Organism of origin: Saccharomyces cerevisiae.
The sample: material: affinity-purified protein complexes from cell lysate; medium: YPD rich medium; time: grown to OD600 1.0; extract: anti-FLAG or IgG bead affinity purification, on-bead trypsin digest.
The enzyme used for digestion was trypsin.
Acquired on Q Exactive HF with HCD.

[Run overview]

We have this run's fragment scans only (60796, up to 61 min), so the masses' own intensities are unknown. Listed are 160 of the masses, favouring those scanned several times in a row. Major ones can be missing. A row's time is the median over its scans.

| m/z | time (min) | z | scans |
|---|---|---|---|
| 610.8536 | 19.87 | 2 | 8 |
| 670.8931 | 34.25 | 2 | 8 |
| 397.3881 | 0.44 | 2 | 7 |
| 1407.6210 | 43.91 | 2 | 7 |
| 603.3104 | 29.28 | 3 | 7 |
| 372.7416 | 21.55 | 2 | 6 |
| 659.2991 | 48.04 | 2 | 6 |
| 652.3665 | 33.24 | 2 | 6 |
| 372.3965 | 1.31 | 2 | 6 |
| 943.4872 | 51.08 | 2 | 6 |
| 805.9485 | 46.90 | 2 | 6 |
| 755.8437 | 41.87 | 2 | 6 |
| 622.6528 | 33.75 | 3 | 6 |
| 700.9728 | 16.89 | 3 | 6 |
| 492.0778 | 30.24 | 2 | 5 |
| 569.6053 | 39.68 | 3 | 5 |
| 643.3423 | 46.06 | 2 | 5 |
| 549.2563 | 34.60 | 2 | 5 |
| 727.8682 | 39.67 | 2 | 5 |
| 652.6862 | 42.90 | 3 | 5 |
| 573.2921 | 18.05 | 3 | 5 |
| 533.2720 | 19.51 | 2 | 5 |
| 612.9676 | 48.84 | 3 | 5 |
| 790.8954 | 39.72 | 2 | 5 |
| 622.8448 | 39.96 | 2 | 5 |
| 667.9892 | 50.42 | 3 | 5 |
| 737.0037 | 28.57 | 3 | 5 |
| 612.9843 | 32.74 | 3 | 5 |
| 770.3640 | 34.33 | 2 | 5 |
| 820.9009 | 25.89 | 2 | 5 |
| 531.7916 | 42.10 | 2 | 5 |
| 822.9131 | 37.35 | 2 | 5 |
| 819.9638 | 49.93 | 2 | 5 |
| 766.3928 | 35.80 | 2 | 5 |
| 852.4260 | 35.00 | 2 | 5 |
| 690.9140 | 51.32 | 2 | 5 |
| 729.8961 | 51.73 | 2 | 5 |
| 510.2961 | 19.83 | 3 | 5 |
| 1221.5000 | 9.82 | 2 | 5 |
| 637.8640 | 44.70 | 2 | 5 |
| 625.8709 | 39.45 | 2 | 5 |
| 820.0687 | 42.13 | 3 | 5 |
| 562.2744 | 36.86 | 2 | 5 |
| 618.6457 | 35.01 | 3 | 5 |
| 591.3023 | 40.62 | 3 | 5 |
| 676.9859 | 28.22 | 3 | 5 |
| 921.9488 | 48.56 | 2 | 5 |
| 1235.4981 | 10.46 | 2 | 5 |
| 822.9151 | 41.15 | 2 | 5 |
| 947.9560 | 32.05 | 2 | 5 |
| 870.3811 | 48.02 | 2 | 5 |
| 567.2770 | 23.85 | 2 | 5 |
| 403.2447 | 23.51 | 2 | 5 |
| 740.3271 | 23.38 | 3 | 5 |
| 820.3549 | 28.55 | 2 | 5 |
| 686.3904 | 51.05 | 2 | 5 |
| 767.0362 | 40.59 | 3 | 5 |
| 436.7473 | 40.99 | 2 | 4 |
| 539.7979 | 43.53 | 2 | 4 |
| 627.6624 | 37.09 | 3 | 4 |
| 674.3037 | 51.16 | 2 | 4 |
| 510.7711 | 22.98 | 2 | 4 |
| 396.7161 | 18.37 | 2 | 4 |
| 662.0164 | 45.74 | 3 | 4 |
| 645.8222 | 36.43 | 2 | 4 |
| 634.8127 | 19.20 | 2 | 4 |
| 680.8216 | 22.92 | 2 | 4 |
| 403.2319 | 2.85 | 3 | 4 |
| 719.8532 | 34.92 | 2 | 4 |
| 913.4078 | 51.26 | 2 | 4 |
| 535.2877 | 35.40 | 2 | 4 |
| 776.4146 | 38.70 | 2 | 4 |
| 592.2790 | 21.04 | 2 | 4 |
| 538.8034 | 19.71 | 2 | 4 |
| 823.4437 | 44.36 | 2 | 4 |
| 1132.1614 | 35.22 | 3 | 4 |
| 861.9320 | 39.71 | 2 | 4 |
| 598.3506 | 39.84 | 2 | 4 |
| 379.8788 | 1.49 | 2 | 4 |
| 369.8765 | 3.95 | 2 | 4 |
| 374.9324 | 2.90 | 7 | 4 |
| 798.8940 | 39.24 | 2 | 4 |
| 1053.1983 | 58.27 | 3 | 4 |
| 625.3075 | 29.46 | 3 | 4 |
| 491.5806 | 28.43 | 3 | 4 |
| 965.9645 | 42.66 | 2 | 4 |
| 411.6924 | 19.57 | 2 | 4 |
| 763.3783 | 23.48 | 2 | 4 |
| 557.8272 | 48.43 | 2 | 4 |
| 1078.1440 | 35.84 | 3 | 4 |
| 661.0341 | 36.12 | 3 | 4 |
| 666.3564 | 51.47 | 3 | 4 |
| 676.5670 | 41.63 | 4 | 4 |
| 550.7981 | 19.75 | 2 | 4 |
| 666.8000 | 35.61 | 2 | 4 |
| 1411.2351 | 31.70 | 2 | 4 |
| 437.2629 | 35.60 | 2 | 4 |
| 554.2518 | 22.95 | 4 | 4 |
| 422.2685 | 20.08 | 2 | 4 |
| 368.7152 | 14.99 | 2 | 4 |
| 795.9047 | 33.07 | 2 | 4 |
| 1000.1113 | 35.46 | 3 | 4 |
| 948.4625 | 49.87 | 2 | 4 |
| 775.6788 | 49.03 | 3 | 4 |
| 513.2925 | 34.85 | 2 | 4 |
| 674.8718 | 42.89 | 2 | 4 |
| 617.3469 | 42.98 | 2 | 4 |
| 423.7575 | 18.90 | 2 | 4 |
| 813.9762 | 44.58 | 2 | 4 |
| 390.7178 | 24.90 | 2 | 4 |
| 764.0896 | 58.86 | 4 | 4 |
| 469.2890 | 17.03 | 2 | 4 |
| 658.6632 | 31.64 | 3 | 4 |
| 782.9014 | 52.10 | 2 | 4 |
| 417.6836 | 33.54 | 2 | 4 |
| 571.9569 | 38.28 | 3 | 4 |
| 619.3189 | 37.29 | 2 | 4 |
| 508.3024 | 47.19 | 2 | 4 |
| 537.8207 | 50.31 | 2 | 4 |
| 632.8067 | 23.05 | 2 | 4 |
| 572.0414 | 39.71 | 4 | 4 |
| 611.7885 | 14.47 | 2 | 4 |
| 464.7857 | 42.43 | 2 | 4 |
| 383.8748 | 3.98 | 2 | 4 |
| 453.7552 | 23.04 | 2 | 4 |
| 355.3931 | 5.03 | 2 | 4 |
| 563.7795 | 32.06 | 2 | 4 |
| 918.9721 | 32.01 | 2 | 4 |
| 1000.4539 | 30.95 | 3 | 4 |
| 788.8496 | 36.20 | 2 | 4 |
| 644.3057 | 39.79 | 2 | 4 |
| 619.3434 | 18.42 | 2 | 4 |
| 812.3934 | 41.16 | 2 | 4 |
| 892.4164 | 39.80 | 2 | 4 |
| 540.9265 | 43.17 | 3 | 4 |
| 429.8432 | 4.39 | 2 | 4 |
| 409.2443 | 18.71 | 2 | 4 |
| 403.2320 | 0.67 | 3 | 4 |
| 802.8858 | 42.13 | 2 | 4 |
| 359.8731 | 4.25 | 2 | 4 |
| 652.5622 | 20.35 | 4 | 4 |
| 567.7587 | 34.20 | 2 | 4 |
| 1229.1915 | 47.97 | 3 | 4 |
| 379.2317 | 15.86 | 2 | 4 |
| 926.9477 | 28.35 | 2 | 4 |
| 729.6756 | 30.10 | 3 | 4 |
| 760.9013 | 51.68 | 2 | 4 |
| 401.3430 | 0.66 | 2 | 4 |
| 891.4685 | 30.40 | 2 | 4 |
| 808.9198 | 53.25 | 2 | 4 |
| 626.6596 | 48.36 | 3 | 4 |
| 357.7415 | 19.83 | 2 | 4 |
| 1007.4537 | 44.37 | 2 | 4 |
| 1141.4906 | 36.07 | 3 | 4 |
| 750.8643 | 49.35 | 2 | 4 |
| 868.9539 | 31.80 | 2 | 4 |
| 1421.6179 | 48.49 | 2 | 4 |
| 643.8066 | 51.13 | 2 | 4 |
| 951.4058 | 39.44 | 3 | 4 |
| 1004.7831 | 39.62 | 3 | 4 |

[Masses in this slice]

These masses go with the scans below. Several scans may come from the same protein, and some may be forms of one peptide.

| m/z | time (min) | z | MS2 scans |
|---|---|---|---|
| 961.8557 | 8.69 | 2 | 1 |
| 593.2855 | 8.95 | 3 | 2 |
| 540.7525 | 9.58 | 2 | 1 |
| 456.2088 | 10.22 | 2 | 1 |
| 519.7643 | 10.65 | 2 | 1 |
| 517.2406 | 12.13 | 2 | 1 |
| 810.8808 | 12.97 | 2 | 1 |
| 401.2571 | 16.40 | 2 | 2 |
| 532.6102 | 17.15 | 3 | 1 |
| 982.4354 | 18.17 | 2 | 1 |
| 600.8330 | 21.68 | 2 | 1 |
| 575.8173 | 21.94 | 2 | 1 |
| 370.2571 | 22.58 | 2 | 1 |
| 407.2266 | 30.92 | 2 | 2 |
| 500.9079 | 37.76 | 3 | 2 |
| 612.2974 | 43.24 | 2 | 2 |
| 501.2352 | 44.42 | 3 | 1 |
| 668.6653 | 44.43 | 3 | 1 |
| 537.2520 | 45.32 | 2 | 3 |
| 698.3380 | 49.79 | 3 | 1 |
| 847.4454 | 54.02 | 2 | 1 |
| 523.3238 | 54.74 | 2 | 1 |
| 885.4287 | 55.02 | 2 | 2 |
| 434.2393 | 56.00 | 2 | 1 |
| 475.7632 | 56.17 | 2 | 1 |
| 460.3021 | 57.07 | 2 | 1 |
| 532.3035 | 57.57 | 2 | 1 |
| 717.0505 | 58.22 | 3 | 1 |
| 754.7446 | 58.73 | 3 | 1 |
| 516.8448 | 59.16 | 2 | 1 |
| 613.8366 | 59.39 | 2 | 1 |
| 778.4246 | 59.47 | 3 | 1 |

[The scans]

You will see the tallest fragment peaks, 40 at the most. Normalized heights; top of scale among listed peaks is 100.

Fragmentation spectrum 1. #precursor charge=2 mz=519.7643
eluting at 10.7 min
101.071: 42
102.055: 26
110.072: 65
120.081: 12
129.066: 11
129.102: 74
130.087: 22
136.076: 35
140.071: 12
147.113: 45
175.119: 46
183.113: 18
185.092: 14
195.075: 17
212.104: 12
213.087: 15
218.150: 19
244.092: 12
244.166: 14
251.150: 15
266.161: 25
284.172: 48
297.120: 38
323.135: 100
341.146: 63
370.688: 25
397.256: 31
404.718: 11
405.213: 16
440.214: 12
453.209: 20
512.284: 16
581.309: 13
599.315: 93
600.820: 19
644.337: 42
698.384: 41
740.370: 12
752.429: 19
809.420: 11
Peptide matches:
#1 [Gln->pyro-Glu]-QTQVSDIHK 99%
Ion assignments:
323.135  b3-H2O
599.315  y5
129.102  y1-H2O
110.072  imm(H)
341.146  b3
284.172  y2
147.113  y1
101.071  imm(Q)
698.384  y6
397.256  y3
266.161  y2-H2O
130.087  y1-NH3
453.209  internal-SDIH
195.075  b2-H2O
512.284  y4
405.213  y7-NH3^2
213.087  b2
251.150  internal-IH
185.092  a2
581.309  y5-H2O
440.214  b4
809.420  y7-NH3
404.718  y7-H2O^2

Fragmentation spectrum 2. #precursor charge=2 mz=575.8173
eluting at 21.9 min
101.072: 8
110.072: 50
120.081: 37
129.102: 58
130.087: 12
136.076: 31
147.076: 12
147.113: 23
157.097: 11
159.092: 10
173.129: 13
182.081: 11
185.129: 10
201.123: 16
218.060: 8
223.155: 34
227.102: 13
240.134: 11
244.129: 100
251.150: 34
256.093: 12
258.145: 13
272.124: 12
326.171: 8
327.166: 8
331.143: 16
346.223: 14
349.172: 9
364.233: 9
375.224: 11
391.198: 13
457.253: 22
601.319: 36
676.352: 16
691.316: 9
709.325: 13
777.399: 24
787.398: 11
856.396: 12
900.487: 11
Peptide matches:
#1 HLLWPEVEK 99%
Ion assignments:
129.102  y1-H2O
110.072  imm(H)
601.319  y5
223.155  a2
251.150  b2
147.113  y1
346.223  b3-H2O
258.145  y2-H2O
130.087  y1-NH3
375.224  y3
787.398  y6
900.487  y7
159.092  imm(W)
364.233  b3
326.171  internal-PEV

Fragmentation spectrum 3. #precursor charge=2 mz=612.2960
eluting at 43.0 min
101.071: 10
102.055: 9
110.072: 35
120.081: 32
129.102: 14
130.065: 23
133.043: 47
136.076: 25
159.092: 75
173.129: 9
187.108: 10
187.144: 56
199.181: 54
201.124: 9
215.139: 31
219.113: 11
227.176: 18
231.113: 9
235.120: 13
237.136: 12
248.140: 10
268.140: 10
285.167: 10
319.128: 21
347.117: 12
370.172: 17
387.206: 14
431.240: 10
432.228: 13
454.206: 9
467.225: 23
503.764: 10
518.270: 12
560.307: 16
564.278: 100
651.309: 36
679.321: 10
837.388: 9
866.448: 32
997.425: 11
Peptide matches:
#1 LLC[Carbamidomethyl]WSPPHVD 99%
Ion assignments:
564.278  y5
159.092  imm(W)
199.181  a2
133.043  imm(C(cam))
651.309  y6
110.072  imm(H)
467.225  y4
227.176  b2
370.172  y3
387.206  b3
235.120  internal-PH
237.136  internal-HV
347.117  internal-C[Carbamidomethyl]W
997.425  y8
431.240  internal-PPHV
837.388  y7

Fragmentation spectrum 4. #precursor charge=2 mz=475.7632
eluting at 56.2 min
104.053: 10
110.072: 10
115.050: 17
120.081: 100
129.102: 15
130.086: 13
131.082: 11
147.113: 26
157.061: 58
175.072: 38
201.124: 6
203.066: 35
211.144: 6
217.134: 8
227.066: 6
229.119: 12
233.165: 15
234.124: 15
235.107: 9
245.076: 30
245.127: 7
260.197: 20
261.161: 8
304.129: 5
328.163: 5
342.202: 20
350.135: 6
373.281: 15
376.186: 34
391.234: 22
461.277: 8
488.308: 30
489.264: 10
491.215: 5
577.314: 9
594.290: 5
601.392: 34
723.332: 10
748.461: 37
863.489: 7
Peptide matches:
#1 SDFLDLLK 99%
Ion assignments:
120.081  imm(F)
175.072  a2
748.461  y6
203.066  b2
376.186  internal-DFL
601.392  y5
488.308  y4
147.113  y1
260.197  y2
342.202  internal-LDL
129.102  y1-H2O
233.165  internal-FL-CO
373.281  y3
130.086  y1-NH3
229.119  internal-LD
261.161  internal-FL
863.489  y7
201.124  internal-LD-CO
350.135  b3
491.215  internal-DFLD

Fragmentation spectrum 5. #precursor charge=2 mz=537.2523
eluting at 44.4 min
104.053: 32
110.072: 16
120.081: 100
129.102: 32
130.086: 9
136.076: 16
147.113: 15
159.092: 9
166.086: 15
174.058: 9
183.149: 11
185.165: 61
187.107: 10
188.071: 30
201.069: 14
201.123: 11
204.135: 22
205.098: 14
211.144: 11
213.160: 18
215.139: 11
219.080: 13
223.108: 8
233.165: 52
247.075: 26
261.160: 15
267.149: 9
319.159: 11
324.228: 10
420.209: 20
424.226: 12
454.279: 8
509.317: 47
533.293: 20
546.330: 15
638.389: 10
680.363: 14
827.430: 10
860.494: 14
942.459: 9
Peptide matches:
#1 MDFFLTN[Deamidated]GK 99%
Ion assignments:
120.081  imm(F)
233.165  internal-FL-CO
104.053  imm(M)
129.102  y1-H2O
247.075  b2
204.135  y2
420.209  y4
533.293  y5
261.160  internal-FL
147.113  y1
680.363  y6
219.080  a2
215.139  internal-LT
319.159  y3
827.430  y7
187.107  y2-NH3
942.459  y8
267.149  y5^2
130.086  y1-NH3

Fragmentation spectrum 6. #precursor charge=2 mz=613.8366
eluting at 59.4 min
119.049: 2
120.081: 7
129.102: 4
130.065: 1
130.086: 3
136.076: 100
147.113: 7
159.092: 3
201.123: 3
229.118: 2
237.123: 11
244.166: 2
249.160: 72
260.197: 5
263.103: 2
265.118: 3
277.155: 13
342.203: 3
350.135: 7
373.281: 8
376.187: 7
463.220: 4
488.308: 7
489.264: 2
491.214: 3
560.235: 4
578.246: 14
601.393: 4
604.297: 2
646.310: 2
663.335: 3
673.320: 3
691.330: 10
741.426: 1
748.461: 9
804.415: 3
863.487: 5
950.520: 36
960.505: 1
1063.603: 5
Compared with scan 4, this peptide measures about 276.15 Da heavier. Recurring here: scan 4's y1, y2, y3, y4, y5, y6 and y7.
Peptide matches:
#1 YLSDFLDLLK 99%
Ion assignments:
136.076  imm(Y)
249.160  a2
950.520  y8
277.155  b2
748.461  y6
373.281  y3
488.308  y4
376.187  internal-DFL
147.113  y1
350.135  internal-SDF
120.081  imm(F)
260.197  y2
863.487  y7
1063.603  y9
129.102  y1-H2O
601.393  y5
463.220  internal-LSDF
342.203  internal-LDL
491.214  internal-DFLD
130.086  y1-NH3
201.123  internal-LS
229.118  internal-LD
263.103  internal-DF

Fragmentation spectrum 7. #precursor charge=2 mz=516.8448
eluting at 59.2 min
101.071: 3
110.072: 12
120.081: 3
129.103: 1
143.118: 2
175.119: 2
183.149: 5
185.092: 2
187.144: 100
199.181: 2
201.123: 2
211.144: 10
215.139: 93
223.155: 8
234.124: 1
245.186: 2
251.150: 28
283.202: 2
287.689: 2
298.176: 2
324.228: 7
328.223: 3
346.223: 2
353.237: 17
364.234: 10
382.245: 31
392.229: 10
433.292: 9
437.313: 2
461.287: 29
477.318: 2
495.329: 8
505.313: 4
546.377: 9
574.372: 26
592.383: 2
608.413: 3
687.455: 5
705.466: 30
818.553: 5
Peptide matches:
#1 TLIPLIHLL 99%
Ion assignments:
187.144  a2
215.139  b2
382.245  y3
705.466  y6
461.287  internal-PLIH
251.150  internal-IH
574.372  internal-PLIHL
353.237  y6^2
110.072  imm(H)
211.144  internal-IP
364.234  y3-H2O
223.155  internal-IH-CO
495.329  y4
324.228  internal-LIP
183.149  internal-IP-CO
818.553  y7
608.413  y5
328.223  b3
245.186  y2
477.318  y4-H2O
437.313  internal-LIPL

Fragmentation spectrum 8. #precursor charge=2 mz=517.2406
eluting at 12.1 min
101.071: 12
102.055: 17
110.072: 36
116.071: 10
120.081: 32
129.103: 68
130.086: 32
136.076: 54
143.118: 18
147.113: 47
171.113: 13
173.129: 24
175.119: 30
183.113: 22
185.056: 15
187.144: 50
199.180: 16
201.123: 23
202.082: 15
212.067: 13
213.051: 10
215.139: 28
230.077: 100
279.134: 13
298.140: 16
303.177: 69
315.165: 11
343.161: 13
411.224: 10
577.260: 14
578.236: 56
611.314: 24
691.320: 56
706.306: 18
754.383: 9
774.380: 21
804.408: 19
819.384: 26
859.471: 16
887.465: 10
Peptide matches:
#1 DNIIC[Carbamidomethyl]DQR 99%
Ion assignments:
230.077  b2
303.177  y2
578.236  y4
691.320  y5
175.119  y1
804.408  y6
202.082  a2
343.161  b3
212.067  b2-H2O
101.071  imm(Q)
315.165  a3
213.051  b2-NH3

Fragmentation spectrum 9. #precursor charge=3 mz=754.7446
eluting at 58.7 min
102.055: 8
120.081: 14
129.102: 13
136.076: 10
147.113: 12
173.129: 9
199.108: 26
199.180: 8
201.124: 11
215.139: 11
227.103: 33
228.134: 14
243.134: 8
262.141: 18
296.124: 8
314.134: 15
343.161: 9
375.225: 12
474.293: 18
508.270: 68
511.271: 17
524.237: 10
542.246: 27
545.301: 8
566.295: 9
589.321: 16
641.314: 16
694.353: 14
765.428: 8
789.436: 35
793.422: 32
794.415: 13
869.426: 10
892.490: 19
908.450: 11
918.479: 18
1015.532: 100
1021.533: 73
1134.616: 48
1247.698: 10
Peptide matches:
#1 LNDITHVVELLPESIDVLDK 99%
Ion assignments:
1015.532  y9
1021.533  b9
508.270  y9^2
1134.616  b10
789.436  y7
227.103  internal-PE
793.422  b7
542.246  internal-PESID
199.108  internal-PE-CO
892.490  b8
918.479  y8
474.293  y4
262.141  y2
511.271  b9^2
589.321  y5
641.314  internal-PESIDV
314.134  internal-PES
228.134  b2
694.353  b6
129.102  y1-H2O
147.113  y1
375.225  y3
215.139  internal-IT
201.124  internal-SI
1247.698  b11
173.129  internal-SI-CO
343.161  b3
243.134  internal-EL
296.124  internal-PES-H2O
765.428  a7
102.055  imm(E)

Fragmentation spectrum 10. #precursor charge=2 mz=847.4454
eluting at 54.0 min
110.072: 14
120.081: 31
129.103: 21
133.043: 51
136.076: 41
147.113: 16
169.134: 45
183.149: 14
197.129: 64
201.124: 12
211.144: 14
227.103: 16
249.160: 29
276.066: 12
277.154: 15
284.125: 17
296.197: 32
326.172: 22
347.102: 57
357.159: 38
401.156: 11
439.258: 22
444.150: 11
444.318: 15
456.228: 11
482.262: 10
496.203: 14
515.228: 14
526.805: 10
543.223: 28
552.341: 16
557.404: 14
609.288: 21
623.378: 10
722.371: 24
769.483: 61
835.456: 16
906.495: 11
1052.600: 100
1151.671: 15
Peptide matches:
#1 ADC[Carbamidomethyl]PVVPADPDILLAK 99%
Ion assignments:
1052.600  y10
769.483  y7
347.102  b3
133.043  imm(C(cam))
357.159  internal-C[Carbamidomethyl]PV
296.197  internal-PVV
543.223  b5
326.172  internal-PDI
439.258  internal-PDIL
609.288  internal-PADPDI
129.103  y1-H2O
284.125  internal-PAD
147.113  y1
552.341  internal-PDILL
1151.671  y11
444.318  y4
496.203  internal-PADPD
515.228  a5
557.404  y5
201.124  y2-NH3
456.228  internal-C[Carbamidomethyl]PVV
526.805  y10^2
623.378  internal-PDILLA

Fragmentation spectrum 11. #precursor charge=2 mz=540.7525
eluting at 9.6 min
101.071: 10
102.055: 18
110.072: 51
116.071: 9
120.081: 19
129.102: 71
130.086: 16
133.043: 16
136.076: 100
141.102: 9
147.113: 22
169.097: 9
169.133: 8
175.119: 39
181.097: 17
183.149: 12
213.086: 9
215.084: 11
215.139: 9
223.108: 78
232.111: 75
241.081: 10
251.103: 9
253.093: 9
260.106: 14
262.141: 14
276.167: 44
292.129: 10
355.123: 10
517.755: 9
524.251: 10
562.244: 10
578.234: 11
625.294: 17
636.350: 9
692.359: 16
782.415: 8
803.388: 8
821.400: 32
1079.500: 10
Peptide matches:
#1 C[Carbamidomethyl]VETVTDTR 98%
Ion assignments:
232.111  a2
276.167  y2
175.119  y1
821.400  y7
102.055  imm(E)
133.043  a1
692.359  y6
260.106  b2
803.388  y7-H2O

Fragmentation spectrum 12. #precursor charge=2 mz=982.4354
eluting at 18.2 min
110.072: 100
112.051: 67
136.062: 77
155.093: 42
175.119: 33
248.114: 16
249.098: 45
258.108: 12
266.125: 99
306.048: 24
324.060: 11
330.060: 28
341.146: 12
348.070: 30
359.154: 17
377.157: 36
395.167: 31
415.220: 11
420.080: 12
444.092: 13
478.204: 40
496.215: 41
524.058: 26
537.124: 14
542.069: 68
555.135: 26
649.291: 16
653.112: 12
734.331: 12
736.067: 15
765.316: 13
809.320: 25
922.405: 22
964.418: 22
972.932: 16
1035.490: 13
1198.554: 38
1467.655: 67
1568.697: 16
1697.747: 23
Peptide matches:
#1 HQETPGDYLLC[Carbamidomethyl]SGSQDR as its M+1 isotope 99%
Ion assignments:
110.072  imm(H)
266.125  b2
1467.655  y13
249.098  b2-NH3
496.215  b4
478.204  b4-H2O
1198.554  y10
377.157  b3-H2O
175.119  y1
395.167  b3
809.320  y7
1697.747  y15
922.405  y8
359.154  internal-QET
972.932  parent-H2O^2
649.291  y6
1568.697  y14
248.114  b2-H2O
1035.490  y9
765.316  b7
734.331  y13^2
258.108  internal-QE
341.146  internal-QET-H2O

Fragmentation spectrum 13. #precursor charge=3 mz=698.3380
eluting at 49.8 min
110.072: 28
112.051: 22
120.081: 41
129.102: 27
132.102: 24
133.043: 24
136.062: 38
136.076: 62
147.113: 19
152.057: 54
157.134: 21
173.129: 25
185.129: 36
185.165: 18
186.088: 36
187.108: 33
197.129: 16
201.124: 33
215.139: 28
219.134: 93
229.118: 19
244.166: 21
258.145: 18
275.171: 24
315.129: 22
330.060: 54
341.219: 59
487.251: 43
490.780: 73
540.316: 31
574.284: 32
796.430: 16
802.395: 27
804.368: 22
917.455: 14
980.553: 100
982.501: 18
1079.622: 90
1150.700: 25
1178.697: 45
Peptide matches:
#1 LYGHGFEITC[Carbamidomethyl]LDISPDQK 90%
Ion assignments:
136.076  imm(Y)
487.251  y4
120.081  imm(F)
574.284  y5
110.072  imm(H)
129.102  y1-H2O
802.395  y7
133.043  imm(C(cam))
275.171  y2
804.368  b7
147.113  y1
258.145  y2-NH3
917.455  b8

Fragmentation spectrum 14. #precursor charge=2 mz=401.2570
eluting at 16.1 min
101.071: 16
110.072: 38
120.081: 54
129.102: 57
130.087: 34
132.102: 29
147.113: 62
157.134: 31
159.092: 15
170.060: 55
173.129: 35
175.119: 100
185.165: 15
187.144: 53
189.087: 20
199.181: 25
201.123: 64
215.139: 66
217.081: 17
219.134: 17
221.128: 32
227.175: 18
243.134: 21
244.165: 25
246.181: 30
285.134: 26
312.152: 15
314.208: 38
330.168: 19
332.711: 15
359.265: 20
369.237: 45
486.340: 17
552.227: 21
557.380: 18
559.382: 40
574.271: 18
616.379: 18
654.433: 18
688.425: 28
Peptide matches:
#1 LESILVK 95%
Ion assignments:
215.139  a2
147.113  y1
129.102  y1-H2O
559.382  y5
314.208  internal-SIL
130.087  y1-NH3
246.181  y2
688.425  y6
243.134  b2
359.265  y3
330.168  b3

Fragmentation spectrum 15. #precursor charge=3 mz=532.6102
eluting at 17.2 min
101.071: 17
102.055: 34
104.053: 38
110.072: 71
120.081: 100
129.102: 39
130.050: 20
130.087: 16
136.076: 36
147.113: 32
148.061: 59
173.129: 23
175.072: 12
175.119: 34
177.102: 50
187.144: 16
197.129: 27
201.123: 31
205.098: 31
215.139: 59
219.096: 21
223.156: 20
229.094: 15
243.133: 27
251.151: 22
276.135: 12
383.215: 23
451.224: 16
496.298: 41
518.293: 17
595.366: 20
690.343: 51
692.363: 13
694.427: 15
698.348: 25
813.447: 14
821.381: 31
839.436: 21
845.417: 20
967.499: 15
Peptide matches:
#1 NNTSVIQDEVLAHR 99%
Ion assignments:
110.072  imm(H)
496.298  y4
102.055  imm(E)
175.119  y1
383.215  y3
839.436  y7
595.366  y5
101.071  imm(Q)
229.094  b2
967.499  y8

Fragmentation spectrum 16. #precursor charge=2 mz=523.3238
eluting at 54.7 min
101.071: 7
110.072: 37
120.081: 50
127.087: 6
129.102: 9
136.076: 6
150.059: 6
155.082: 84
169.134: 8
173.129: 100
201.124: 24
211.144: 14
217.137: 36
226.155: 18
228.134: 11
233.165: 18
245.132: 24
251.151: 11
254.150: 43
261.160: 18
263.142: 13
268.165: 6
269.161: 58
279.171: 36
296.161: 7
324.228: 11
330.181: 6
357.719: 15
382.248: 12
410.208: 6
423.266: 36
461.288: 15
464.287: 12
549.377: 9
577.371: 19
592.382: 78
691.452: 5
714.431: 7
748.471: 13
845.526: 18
Peptide matches:
#1 TVPGVPLIHL 99%
Ion assignments:
173.129  a2
155.082  internal-PG
592.382  y5
269.161  y2
254.150  internal-VPG
110.072  imm(H)
423.266  y8^2
201.124  b2
577.371  internal-PGVPLI
845.526  y8
461.288  internal-PLIH
211.144  internal-PL
748.471  y7
464.287  internal-PGVPL
382.248  y3
324.228  internal-PLI
251.151  y2-H2O
127.087  internal-PG-CO
691.452  y6

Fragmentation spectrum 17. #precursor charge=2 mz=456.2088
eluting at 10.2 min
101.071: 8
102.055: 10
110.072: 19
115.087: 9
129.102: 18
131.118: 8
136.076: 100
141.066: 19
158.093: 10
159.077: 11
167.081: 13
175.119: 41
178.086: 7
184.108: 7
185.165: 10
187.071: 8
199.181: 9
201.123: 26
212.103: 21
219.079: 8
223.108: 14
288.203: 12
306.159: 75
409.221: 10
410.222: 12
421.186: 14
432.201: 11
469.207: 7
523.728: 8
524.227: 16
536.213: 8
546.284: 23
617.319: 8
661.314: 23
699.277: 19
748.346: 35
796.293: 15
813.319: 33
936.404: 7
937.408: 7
Peptide matches:
#1 YSDEELR 99%
Ion assignments:
136.076  imm(Y)
175.119  y1
748.346  y6
661.314  y5
546.284  y4
223.108  a2
288.203  y2
102.055  imm(E)
158.093  y1-NH3

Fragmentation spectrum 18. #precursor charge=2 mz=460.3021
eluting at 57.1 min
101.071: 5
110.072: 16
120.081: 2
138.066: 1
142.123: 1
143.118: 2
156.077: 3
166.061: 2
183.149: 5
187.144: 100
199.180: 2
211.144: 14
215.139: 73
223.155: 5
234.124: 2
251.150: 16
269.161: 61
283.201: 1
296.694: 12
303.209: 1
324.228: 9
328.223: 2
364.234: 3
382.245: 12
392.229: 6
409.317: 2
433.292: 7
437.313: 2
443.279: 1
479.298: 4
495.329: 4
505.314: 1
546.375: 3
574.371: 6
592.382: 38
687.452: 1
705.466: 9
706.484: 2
Relative to scan 7, this peptide measures about 113.09 Da lighter. The peaks in common include scan 7's b2 and b3. Shifted by that mass, divided by the ion's charge: scan 7's y3 to 269.161 (y2 here), y4 to 382.245 (y3 here), y5 to 495.329 (y4 here), y6 to 592.382 (y5 here), y6^2 to 296.694 (y5^2 here).
Peptide matches:
#1 TLIPLIHL 99%
Ion assignments:
187.144  a2
215.139  b2
269.161  y2
592.382  y5
251.150  y2-H2O
110.072  imm(H)
211.144  internal-IP
296.694  y5^2
382.245  y3
324.228  internal-LIP
705.466  y6
183.149  internal-IP-CO
495.329  y4
364.234  y3-H2O
437.313  internal-LIPL
328.223  b3

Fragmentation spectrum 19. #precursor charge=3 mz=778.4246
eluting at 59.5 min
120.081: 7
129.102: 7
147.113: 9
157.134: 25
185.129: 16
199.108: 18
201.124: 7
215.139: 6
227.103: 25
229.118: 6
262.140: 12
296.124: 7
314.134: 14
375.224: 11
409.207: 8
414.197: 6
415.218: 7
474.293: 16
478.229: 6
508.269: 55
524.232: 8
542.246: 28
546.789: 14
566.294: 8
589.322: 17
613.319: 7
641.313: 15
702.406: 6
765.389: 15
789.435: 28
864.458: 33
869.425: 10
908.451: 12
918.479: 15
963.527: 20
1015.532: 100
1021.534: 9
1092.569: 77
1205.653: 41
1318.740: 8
Relative to scan 9, this peptide measures about 71.04 Da heavier. The peaks in common include scan 9's y2, y3, y4, y5, y7, y8, y9 and y9^2. Moved by the same mass: scan 9's b3 to 414.197 (b4 here), b6 to 765.389 (b7 here), b7 to 864.458 (b8 here), b8 to 963.527 (b9 here), b9 to 1092.569 (b10 here).
Peptide matches:
#1 ALNDITHVVELLPESIDVLDK 99%
Ion assignments:
1015.532  y9
1092.569  b10
508.269  y9^2
1205.653  b11
864.458  b8
789.435  y7
542.246  internal-PESID
227.103  internal-PE
157.134  a2
963.527  b9
199.108  internal-PE-CO
589.322  y5
474.293  y4
185.129  b2
765.389  b7
641.313  internal-PESIDV
918.479  y8
546.789  b10^2
314.134  internal-PES
262.140  y2
375.224  y3
147.113  y1
1318.740  b12
201.124  internal-SI
415.218  internal-SIDV
296.124  internal-PES-H2O
129.102  y1-H2O
229.118  internal-DI
702.406  y6
215.139  internal-IT
414.197  b4

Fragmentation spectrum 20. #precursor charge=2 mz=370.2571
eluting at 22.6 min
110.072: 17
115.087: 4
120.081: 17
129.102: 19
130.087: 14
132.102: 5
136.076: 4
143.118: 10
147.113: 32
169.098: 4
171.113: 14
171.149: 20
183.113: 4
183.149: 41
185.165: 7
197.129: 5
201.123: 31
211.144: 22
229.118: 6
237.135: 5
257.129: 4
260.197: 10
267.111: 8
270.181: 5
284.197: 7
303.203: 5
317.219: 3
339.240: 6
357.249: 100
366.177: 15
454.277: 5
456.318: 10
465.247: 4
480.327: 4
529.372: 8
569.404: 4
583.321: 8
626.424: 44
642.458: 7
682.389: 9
Peptide matches:
#1 IGLVPLK 99%
Ion assignments:
357.249  y3
626.424  y6
183.149  internal-PL-CO
147.113  y1
211.144  internal-PL
129.102  y1-H2O
171.113  b2
130.087  y1-NH3
456.318  y4
260.197  y2
143.118  a2
284.197  b3
339.240  y3-H2O
270.181  internal-GLV
197.129  internal-VP
569.404  y5

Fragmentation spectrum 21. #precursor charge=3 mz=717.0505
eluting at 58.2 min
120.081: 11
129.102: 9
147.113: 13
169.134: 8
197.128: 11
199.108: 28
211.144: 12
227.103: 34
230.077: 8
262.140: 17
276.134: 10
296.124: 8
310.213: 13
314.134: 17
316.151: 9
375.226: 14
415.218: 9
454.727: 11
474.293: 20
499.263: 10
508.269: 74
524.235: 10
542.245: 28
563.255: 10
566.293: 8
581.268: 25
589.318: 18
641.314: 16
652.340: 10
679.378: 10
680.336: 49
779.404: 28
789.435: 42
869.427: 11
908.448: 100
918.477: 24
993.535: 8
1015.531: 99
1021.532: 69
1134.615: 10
Against scan 9, this peptide measures about 113.08 Da lighter. Shared peaks include that scan's y2, y3, y4, y5, y7, y8, y9 and y9^2. Shifted by that mass: scan 9's b3 to 230.077 (b2 here), b6 to 581.268 (b5 here), b7 to 680.336 (b6 here), b8 to 779.404 (b7 here), b9 to 908.448 (b8 here).
Peptide matches:
#1 NDITHVVELLPESIDVLDK 99%
Ion assignments:
908.448  b8
1015.531  y9
508.269  y9^2
1021.532  b9
680.336  b6
789.435  y7
227.103  internal-PE
542.245  internal-PESID
199.108  internal-PE-CO
779.404  b7
581.268  b5
918.477  y8
474.293  y4
589.318  y5
262.140  y2
314.134  internal-PES
641.314  internal-PESIDV
375.226  y3
147.113  y1
211.144  internal-LP
454.727  b8^2
499.263  y9-H2O^2
652.340  a6
1134.615  b10
563.255  b5-H2O
415.218  internal-SIDV
316.151  internal-SID
129.102  y1-H2O
230.077  b2
296.124  internal-PES-H2O
993.535  a9

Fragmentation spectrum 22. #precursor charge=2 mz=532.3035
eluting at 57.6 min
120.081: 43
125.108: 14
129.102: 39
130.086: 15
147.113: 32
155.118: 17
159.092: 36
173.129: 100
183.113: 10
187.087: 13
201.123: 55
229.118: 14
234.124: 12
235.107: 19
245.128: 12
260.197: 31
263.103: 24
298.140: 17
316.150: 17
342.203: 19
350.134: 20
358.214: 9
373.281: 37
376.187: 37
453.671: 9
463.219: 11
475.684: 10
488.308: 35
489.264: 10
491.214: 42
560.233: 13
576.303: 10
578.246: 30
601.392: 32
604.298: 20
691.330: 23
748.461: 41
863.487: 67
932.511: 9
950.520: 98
Compared with scan 4, this peptide measures about 113.08 Da heavier. Recurring here: that scan's y1, y2, y3, y4, y5, y6 and y7. Moved by the same mass: scan 4's b2 to 316.150 (b3 here), b3 to 463.219 (b4 here).
Peptide matches:
#1 LSDFLDLLK 99%
Ion assignments:
173.129  a2
950.520  y8
863.487  y7
201.123  b2
120.081  imm(F)
491.214  internal-DFLD
748.461  y6
129.102  y1-H2O
376.187  internal-DFL
373.281  y3
488.308  y4
601.392  y5
147.113  y1
260.197  y2
263.103  internal-DF
691.330  b6
350.134  internal-SDF
235.107  internal-DF-CO
342.203  internal-LDL
316.150  b3
298.140  b3-H2O
130.086  y1-NH3
229.118  internal-LD
463.219  b4
183.113  b2-H2O
576.303  b5
932.511  y8-H2O

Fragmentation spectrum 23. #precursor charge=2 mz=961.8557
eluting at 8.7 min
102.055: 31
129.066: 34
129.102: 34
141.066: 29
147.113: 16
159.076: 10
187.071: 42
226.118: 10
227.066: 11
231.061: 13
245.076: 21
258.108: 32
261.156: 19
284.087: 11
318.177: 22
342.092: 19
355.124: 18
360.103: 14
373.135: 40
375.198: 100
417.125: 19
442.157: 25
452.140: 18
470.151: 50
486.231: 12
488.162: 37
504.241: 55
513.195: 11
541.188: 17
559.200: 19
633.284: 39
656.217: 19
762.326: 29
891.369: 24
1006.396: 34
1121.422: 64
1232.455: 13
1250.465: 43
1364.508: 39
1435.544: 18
Peptide matches:
#1 AGEDDANEDDEEEEGGNK 99%
Ion assignments:
375.198  y4
1121.422  y10
504.241  y5
470.151  b5-H2O
1250.465  y11
187.071  internal-GE
373.135  b4
633.284  y6
1364.508  y12
488.162  b5
129.066  b2
1006.396  y9
129.102  y1-H2O
258.108  b3
102.055  imm(E)
762.326  y7
891.369  y8
318.177  y3
245.076  internal-ED
417.125  internal-GEDD
261.156  y2
342.092  internal-EDD-H2O
656.217  b7-NH3
559.200  b6
355.124  b4-H2O
1435.544  y13
541.188  b6-H2O
147.113  y1
360.103  internal-EDD
1232.455  y11-H2O
231.061  internal-DD
486.231  y5-H2O
227.066  internal-ED-H2O
159.076  internal-GE-CO

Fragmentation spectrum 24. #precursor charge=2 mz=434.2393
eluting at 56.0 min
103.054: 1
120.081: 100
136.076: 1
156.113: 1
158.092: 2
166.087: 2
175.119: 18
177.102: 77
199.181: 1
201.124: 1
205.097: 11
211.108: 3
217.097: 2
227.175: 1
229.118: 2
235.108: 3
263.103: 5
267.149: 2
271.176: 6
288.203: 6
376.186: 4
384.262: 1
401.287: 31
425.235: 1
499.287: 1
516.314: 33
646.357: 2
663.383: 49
Peptide matches:
#1 GFFDILR 99%
Ion assignments:
120.081  imm(F)
177.102  a2
663.383  y5
516.314  y4
401.287  y3
175.119  y1
205.097  b2
271.176  y2-NH3
288.203  y2
263.103  internal-FD
376.186  internal-FDI
235.108  internal-FD-CO
158.092  y1-NH3
229.118  internal-DI
646.357  y5-NH3
499.287  y4-NH3
425.235  parent-H2O^2
384.262  y3-NH3
227.175  internal-IL
201.124  internal-DI-CO
199.181  internal-IL-CO

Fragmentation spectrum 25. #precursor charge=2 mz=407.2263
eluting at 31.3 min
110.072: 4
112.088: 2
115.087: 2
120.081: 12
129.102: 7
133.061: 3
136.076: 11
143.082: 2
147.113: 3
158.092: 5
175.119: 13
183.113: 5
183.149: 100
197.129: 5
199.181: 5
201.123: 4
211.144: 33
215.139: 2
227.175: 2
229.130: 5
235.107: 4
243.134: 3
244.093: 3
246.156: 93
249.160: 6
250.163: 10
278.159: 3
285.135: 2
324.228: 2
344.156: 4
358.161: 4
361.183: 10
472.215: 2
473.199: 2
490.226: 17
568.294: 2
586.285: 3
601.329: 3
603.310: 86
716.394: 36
Peptide matches:
#1 PIIEDAR 99%
Ion assignments:
183.149  a2
246.156  y2
603.310  y5
716.394  y6
211.144  b2
490.226  y4
175.119  y1
361.183  y3
158.092  y1-NH3
229.130  y2-NH3
199.181  internal-II-CO
344.156  y3-NH3
358.161  internal-IED
243.134  internal-IE
586.285  y5-NH3
227.175  internal-II
324.228  b3
472.215  y4-H2O
215.139  internal-IE-CO
473.199  y4-NH3
568.294  b5
112.088  imm(R-NH3)

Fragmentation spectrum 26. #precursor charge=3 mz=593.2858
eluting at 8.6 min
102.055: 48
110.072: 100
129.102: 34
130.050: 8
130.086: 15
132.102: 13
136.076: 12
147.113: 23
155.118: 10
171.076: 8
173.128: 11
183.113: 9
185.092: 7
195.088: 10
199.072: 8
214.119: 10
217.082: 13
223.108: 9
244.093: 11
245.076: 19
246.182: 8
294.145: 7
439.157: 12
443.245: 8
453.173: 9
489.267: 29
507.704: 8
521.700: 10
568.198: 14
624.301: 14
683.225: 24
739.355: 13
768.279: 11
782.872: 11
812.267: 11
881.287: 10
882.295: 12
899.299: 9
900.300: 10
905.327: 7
Peptide matches:
#1 VNSPSDEVKDKEDTSK 60%
Ion assignments:
102.055  imm(E)
129.102  y1-H2O
147.113  y1
130.086  y1-NH3
739.355  y13^2
782.872  y14^2
214.119  b2

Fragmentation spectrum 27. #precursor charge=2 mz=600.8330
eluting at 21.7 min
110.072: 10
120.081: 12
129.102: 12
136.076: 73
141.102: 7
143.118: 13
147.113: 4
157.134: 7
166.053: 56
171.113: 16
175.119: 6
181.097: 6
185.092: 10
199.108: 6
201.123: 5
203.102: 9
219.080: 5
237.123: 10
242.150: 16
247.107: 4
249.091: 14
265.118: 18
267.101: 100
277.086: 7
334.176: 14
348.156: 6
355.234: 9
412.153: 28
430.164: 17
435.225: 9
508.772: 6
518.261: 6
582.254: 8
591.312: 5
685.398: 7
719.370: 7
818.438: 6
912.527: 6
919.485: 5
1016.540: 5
Peptide matches:
#1 ALPTVQSLSER 90%
Ion assignments:
157.134  a2
719.370  y6
508.772  y9^2
818.438  y7
175.119  y1
1016.540  y9
919.485  y8
591.312  y5

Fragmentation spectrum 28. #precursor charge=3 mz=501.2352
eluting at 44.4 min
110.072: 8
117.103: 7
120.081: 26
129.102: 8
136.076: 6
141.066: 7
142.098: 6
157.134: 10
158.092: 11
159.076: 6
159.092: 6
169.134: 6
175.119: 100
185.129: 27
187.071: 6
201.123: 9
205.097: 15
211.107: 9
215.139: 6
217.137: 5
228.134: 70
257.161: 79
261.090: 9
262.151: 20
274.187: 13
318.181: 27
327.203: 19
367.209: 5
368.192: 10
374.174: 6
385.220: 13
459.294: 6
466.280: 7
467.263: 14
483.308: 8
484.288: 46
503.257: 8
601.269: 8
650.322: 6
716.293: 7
Peptide matches:
#1 ADIMELLN[Deamidated]HSDSR 55%
Ion assignments:
175.119  y1
262.151  y2
158.092  y1-NH3
110.072  imm(H)
601.269  y5
716.293  y6
374.174  internal-IME
159.076  a2
187.071  b2

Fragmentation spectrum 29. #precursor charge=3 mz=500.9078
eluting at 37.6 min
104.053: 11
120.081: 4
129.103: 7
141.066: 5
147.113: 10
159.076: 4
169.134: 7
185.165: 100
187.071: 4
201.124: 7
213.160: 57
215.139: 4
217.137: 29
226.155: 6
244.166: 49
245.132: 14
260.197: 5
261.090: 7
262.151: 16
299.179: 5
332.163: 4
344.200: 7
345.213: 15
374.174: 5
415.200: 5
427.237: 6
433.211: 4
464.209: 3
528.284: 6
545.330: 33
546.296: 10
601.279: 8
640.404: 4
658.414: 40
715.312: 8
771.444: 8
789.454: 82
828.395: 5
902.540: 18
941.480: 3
Peptide matches:
#1 ADIMELLNHSDSR 90%
Ion assignments:
262.151  y2
104.053  imm(M)
715.312  y6
828.395  y7
187.071  b2
159.076  a2
464.209  y4
941.480  y8

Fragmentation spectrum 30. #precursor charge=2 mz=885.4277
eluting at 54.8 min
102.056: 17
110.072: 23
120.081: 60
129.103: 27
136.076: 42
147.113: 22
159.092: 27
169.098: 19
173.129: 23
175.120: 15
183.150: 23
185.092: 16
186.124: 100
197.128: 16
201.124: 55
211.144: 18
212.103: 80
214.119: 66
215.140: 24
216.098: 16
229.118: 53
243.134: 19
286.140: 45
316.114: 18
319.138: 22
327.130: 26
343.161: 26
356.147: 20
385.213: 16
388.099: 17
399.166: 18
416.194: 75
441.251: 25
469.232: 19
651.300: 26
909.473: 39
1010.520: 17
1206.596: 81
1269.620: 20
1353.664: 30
Peptide matches:
#1 NVESAGAMTPEEIFFK 90%
Ion assignments:
186.124  a2
214.119  b2
120.081  imm(F)
909.473  y7
129.103  y1-H2O
343.161  b3
441.251  y3
147.113  y1
356.147  internal-PEE
1269.620  y11
469.232  internal-PEEI
102.056  imm(E)
1010.520  y8
216.098  internal-SAG

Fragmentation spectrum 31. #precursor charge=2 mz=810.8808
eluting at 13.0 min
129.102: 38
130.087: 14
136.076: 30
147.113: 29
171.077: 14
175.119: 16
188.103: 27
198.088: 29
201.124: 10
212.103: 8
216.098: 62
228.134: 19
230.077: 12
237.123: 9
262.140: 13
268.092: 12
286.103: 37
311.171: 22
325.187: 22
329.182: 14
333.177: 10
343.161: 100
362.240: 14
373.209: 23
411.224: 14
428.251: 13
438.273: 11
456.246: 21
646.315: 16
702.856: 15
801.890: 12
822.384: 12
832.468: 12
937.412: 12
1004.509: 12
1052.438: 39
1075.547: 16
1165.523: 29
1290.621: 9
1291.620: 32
Peptide matches:
#1 INDLIDDSEEDSKK 99%
Ion assignments:
343.161  b3
1052.438  y9
129.102  y1-H2O
147.113  y1
1165.523  y10
456.246  b4
228.134  b2
130.087  y1-NH3
362.240  y3
428.251  a4
822.384  y7
937.412  y8

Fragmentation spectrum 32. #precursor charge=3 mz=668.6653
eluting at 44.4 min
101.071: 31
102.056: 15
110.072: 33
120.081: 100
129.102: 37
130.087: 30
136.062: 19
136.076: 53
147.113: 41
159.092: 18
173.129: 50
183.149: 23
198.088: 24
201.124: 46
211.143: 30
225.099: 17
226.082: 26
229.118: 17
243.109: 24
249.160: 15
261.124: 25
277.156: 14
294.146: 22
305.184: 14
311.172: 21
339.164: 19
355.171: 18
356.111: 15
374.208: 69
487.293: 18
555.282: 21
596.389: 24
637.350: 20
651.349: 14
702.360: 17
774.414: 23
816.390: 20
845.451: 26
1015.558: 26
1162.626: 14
Peptide matches:
#1 QNIQNDEFGLAHEFTIK 90%
Ion assignments:
120.081  imm(F)
147.113  y1
129.102  y1-H2O
110.072  imm(H)
101.071  a1
130.087  y1-NH3
1015.558  y9
226.082  b2-NH3
845.451  y7
243.109  b2
774.414  y6
637.350  y5
816.390  y14-NH3^2
339.164  b3-NH3
225.099  b2-H2O
102.056  imm(E)
1162.626  y10

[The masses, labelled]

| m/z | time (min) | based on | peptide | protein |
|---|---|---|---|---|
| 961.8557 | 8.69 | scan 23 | AGEDDANEDDEEEEGGNK | ELP2 |
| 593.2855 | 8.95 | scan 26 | VNSPSDEVKDKEDTSK (uncertain) | UTP23, if the peptide is right |
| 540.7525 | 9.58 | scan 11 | C[Carbamidomethyl]VETVTDTR | ELP2 |
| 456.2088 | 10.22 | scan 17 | YSDEELR | VMA13 |
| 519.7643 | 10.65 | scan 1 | [Gln->pyro-Glu]-QTQVSDIHK | ELP2 |
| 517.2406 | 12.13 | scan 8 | DNIIC[Carbamidomethyl]DQR | ELP2 |
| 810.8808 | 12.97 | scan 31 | INDLIDDSEEDSKK | ELP2 |
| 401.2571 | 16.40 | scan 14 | LESILVK | VMA13 (or a close relative) |
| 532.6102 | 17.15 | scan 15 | NNTSVIQDEVLAHR | RPC40 |
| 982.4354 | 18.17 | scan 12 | HQETPGDYLLC[Carbamidomethyl]SGSQDR as its M+1 isotope | ELP2 |
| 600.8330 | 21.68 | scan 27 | ALPTVQSLSER | VMA13 |
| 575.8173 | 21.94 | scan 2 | HLLWPEVEK | ELP2 |
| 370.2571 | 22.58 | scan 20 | IGLVPLK | RPC40 |
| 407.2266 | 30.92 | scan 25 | PIIEDAR | NOP1 |
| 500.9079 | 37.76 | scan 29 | ADIMELLNHSDSR | VMA13 |
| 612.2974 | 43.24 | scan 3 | LLC[Carbamidomethyl]WSPPHVD | VMA13 |
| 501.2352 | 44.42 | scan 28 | ADIMELLN[Deamidated]HSDSR (uncertain) | VMA13, if the peptide is right |
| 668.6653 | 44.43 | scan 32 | QNIQNDEFGLAHEFTIK | ELP2 |
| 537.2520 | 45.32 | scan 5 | MDFFLTN[Deamidated]GK | ELP2 |
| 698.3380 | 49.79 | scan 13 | LYGHGFEITC[Carbamidomethyl]LDISPDQK | ELP2 |
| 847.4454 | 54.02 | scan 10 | ADC[Carbamidomethyl]PVVPADPDILLAK | RPC40 |
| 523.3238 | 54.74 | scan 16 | TVPGVPLIHL | UTP23 |
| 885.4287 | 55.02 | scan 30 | NVESAGAMTPEEIFFK | RPC40 |
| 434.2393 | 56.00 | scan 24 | GFFDILR | GRX4 (or a close relative) |
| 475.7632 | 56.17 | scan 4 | SDFLDLLK | VMA13 |
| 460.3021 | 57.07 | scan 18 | TLIPLIHL | VMA13 |
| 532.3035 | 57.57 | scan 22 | LSDFLDLLK | VMA13 |
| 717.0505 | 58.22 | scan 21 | NDITHVVELLPESIDVLDK | VMA13 |
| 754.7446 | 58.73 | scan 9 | LNDITHVVELLPESIDVLDK | VMA13 |
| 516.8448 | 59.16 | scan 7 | TLIPLIHLL | VMA13 |
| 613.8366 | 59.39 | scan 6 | YLSDFLDLLK | VMA13 |
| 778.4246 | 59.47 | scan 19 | ALNDITHVVELLPESIDVLDK | VMA13 |

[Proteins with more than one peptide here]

- Scans 1, 2, 5, 8, 11, 12, 13, 23, 31 and 32: 10 peptides of Elongator complex protein 2 (ELP2, P42935). These scans cover residues 17-25, 131-147, 212-228, 237-250, 352-360, 371-378, 444-452, 504-521 and 545-571 of its 788 residues.
- Scans 3, 4, 6, 7, 9, 14, 17, 18, 19, 21, 22, 27 and 29: 13 peptides of V-type proton ATPase subunit H (VMA13, P41807). These scans cover residues 47-53, 76-84, 267-276, 318-328, 330-336, 367-376, 423-443 and 448-460 of its 478 residues. 1 of the peptides could also come from a close relative. Scan 28 may belong here too.
- Scans 10, 15, 20 and 30: 4 peptides of DNA-directed RNA polymerases I and III subunit RPAC1 (RPC40, P07703). These scans cover residues 87-107, 180-195 and 301-316 of its 335 residues.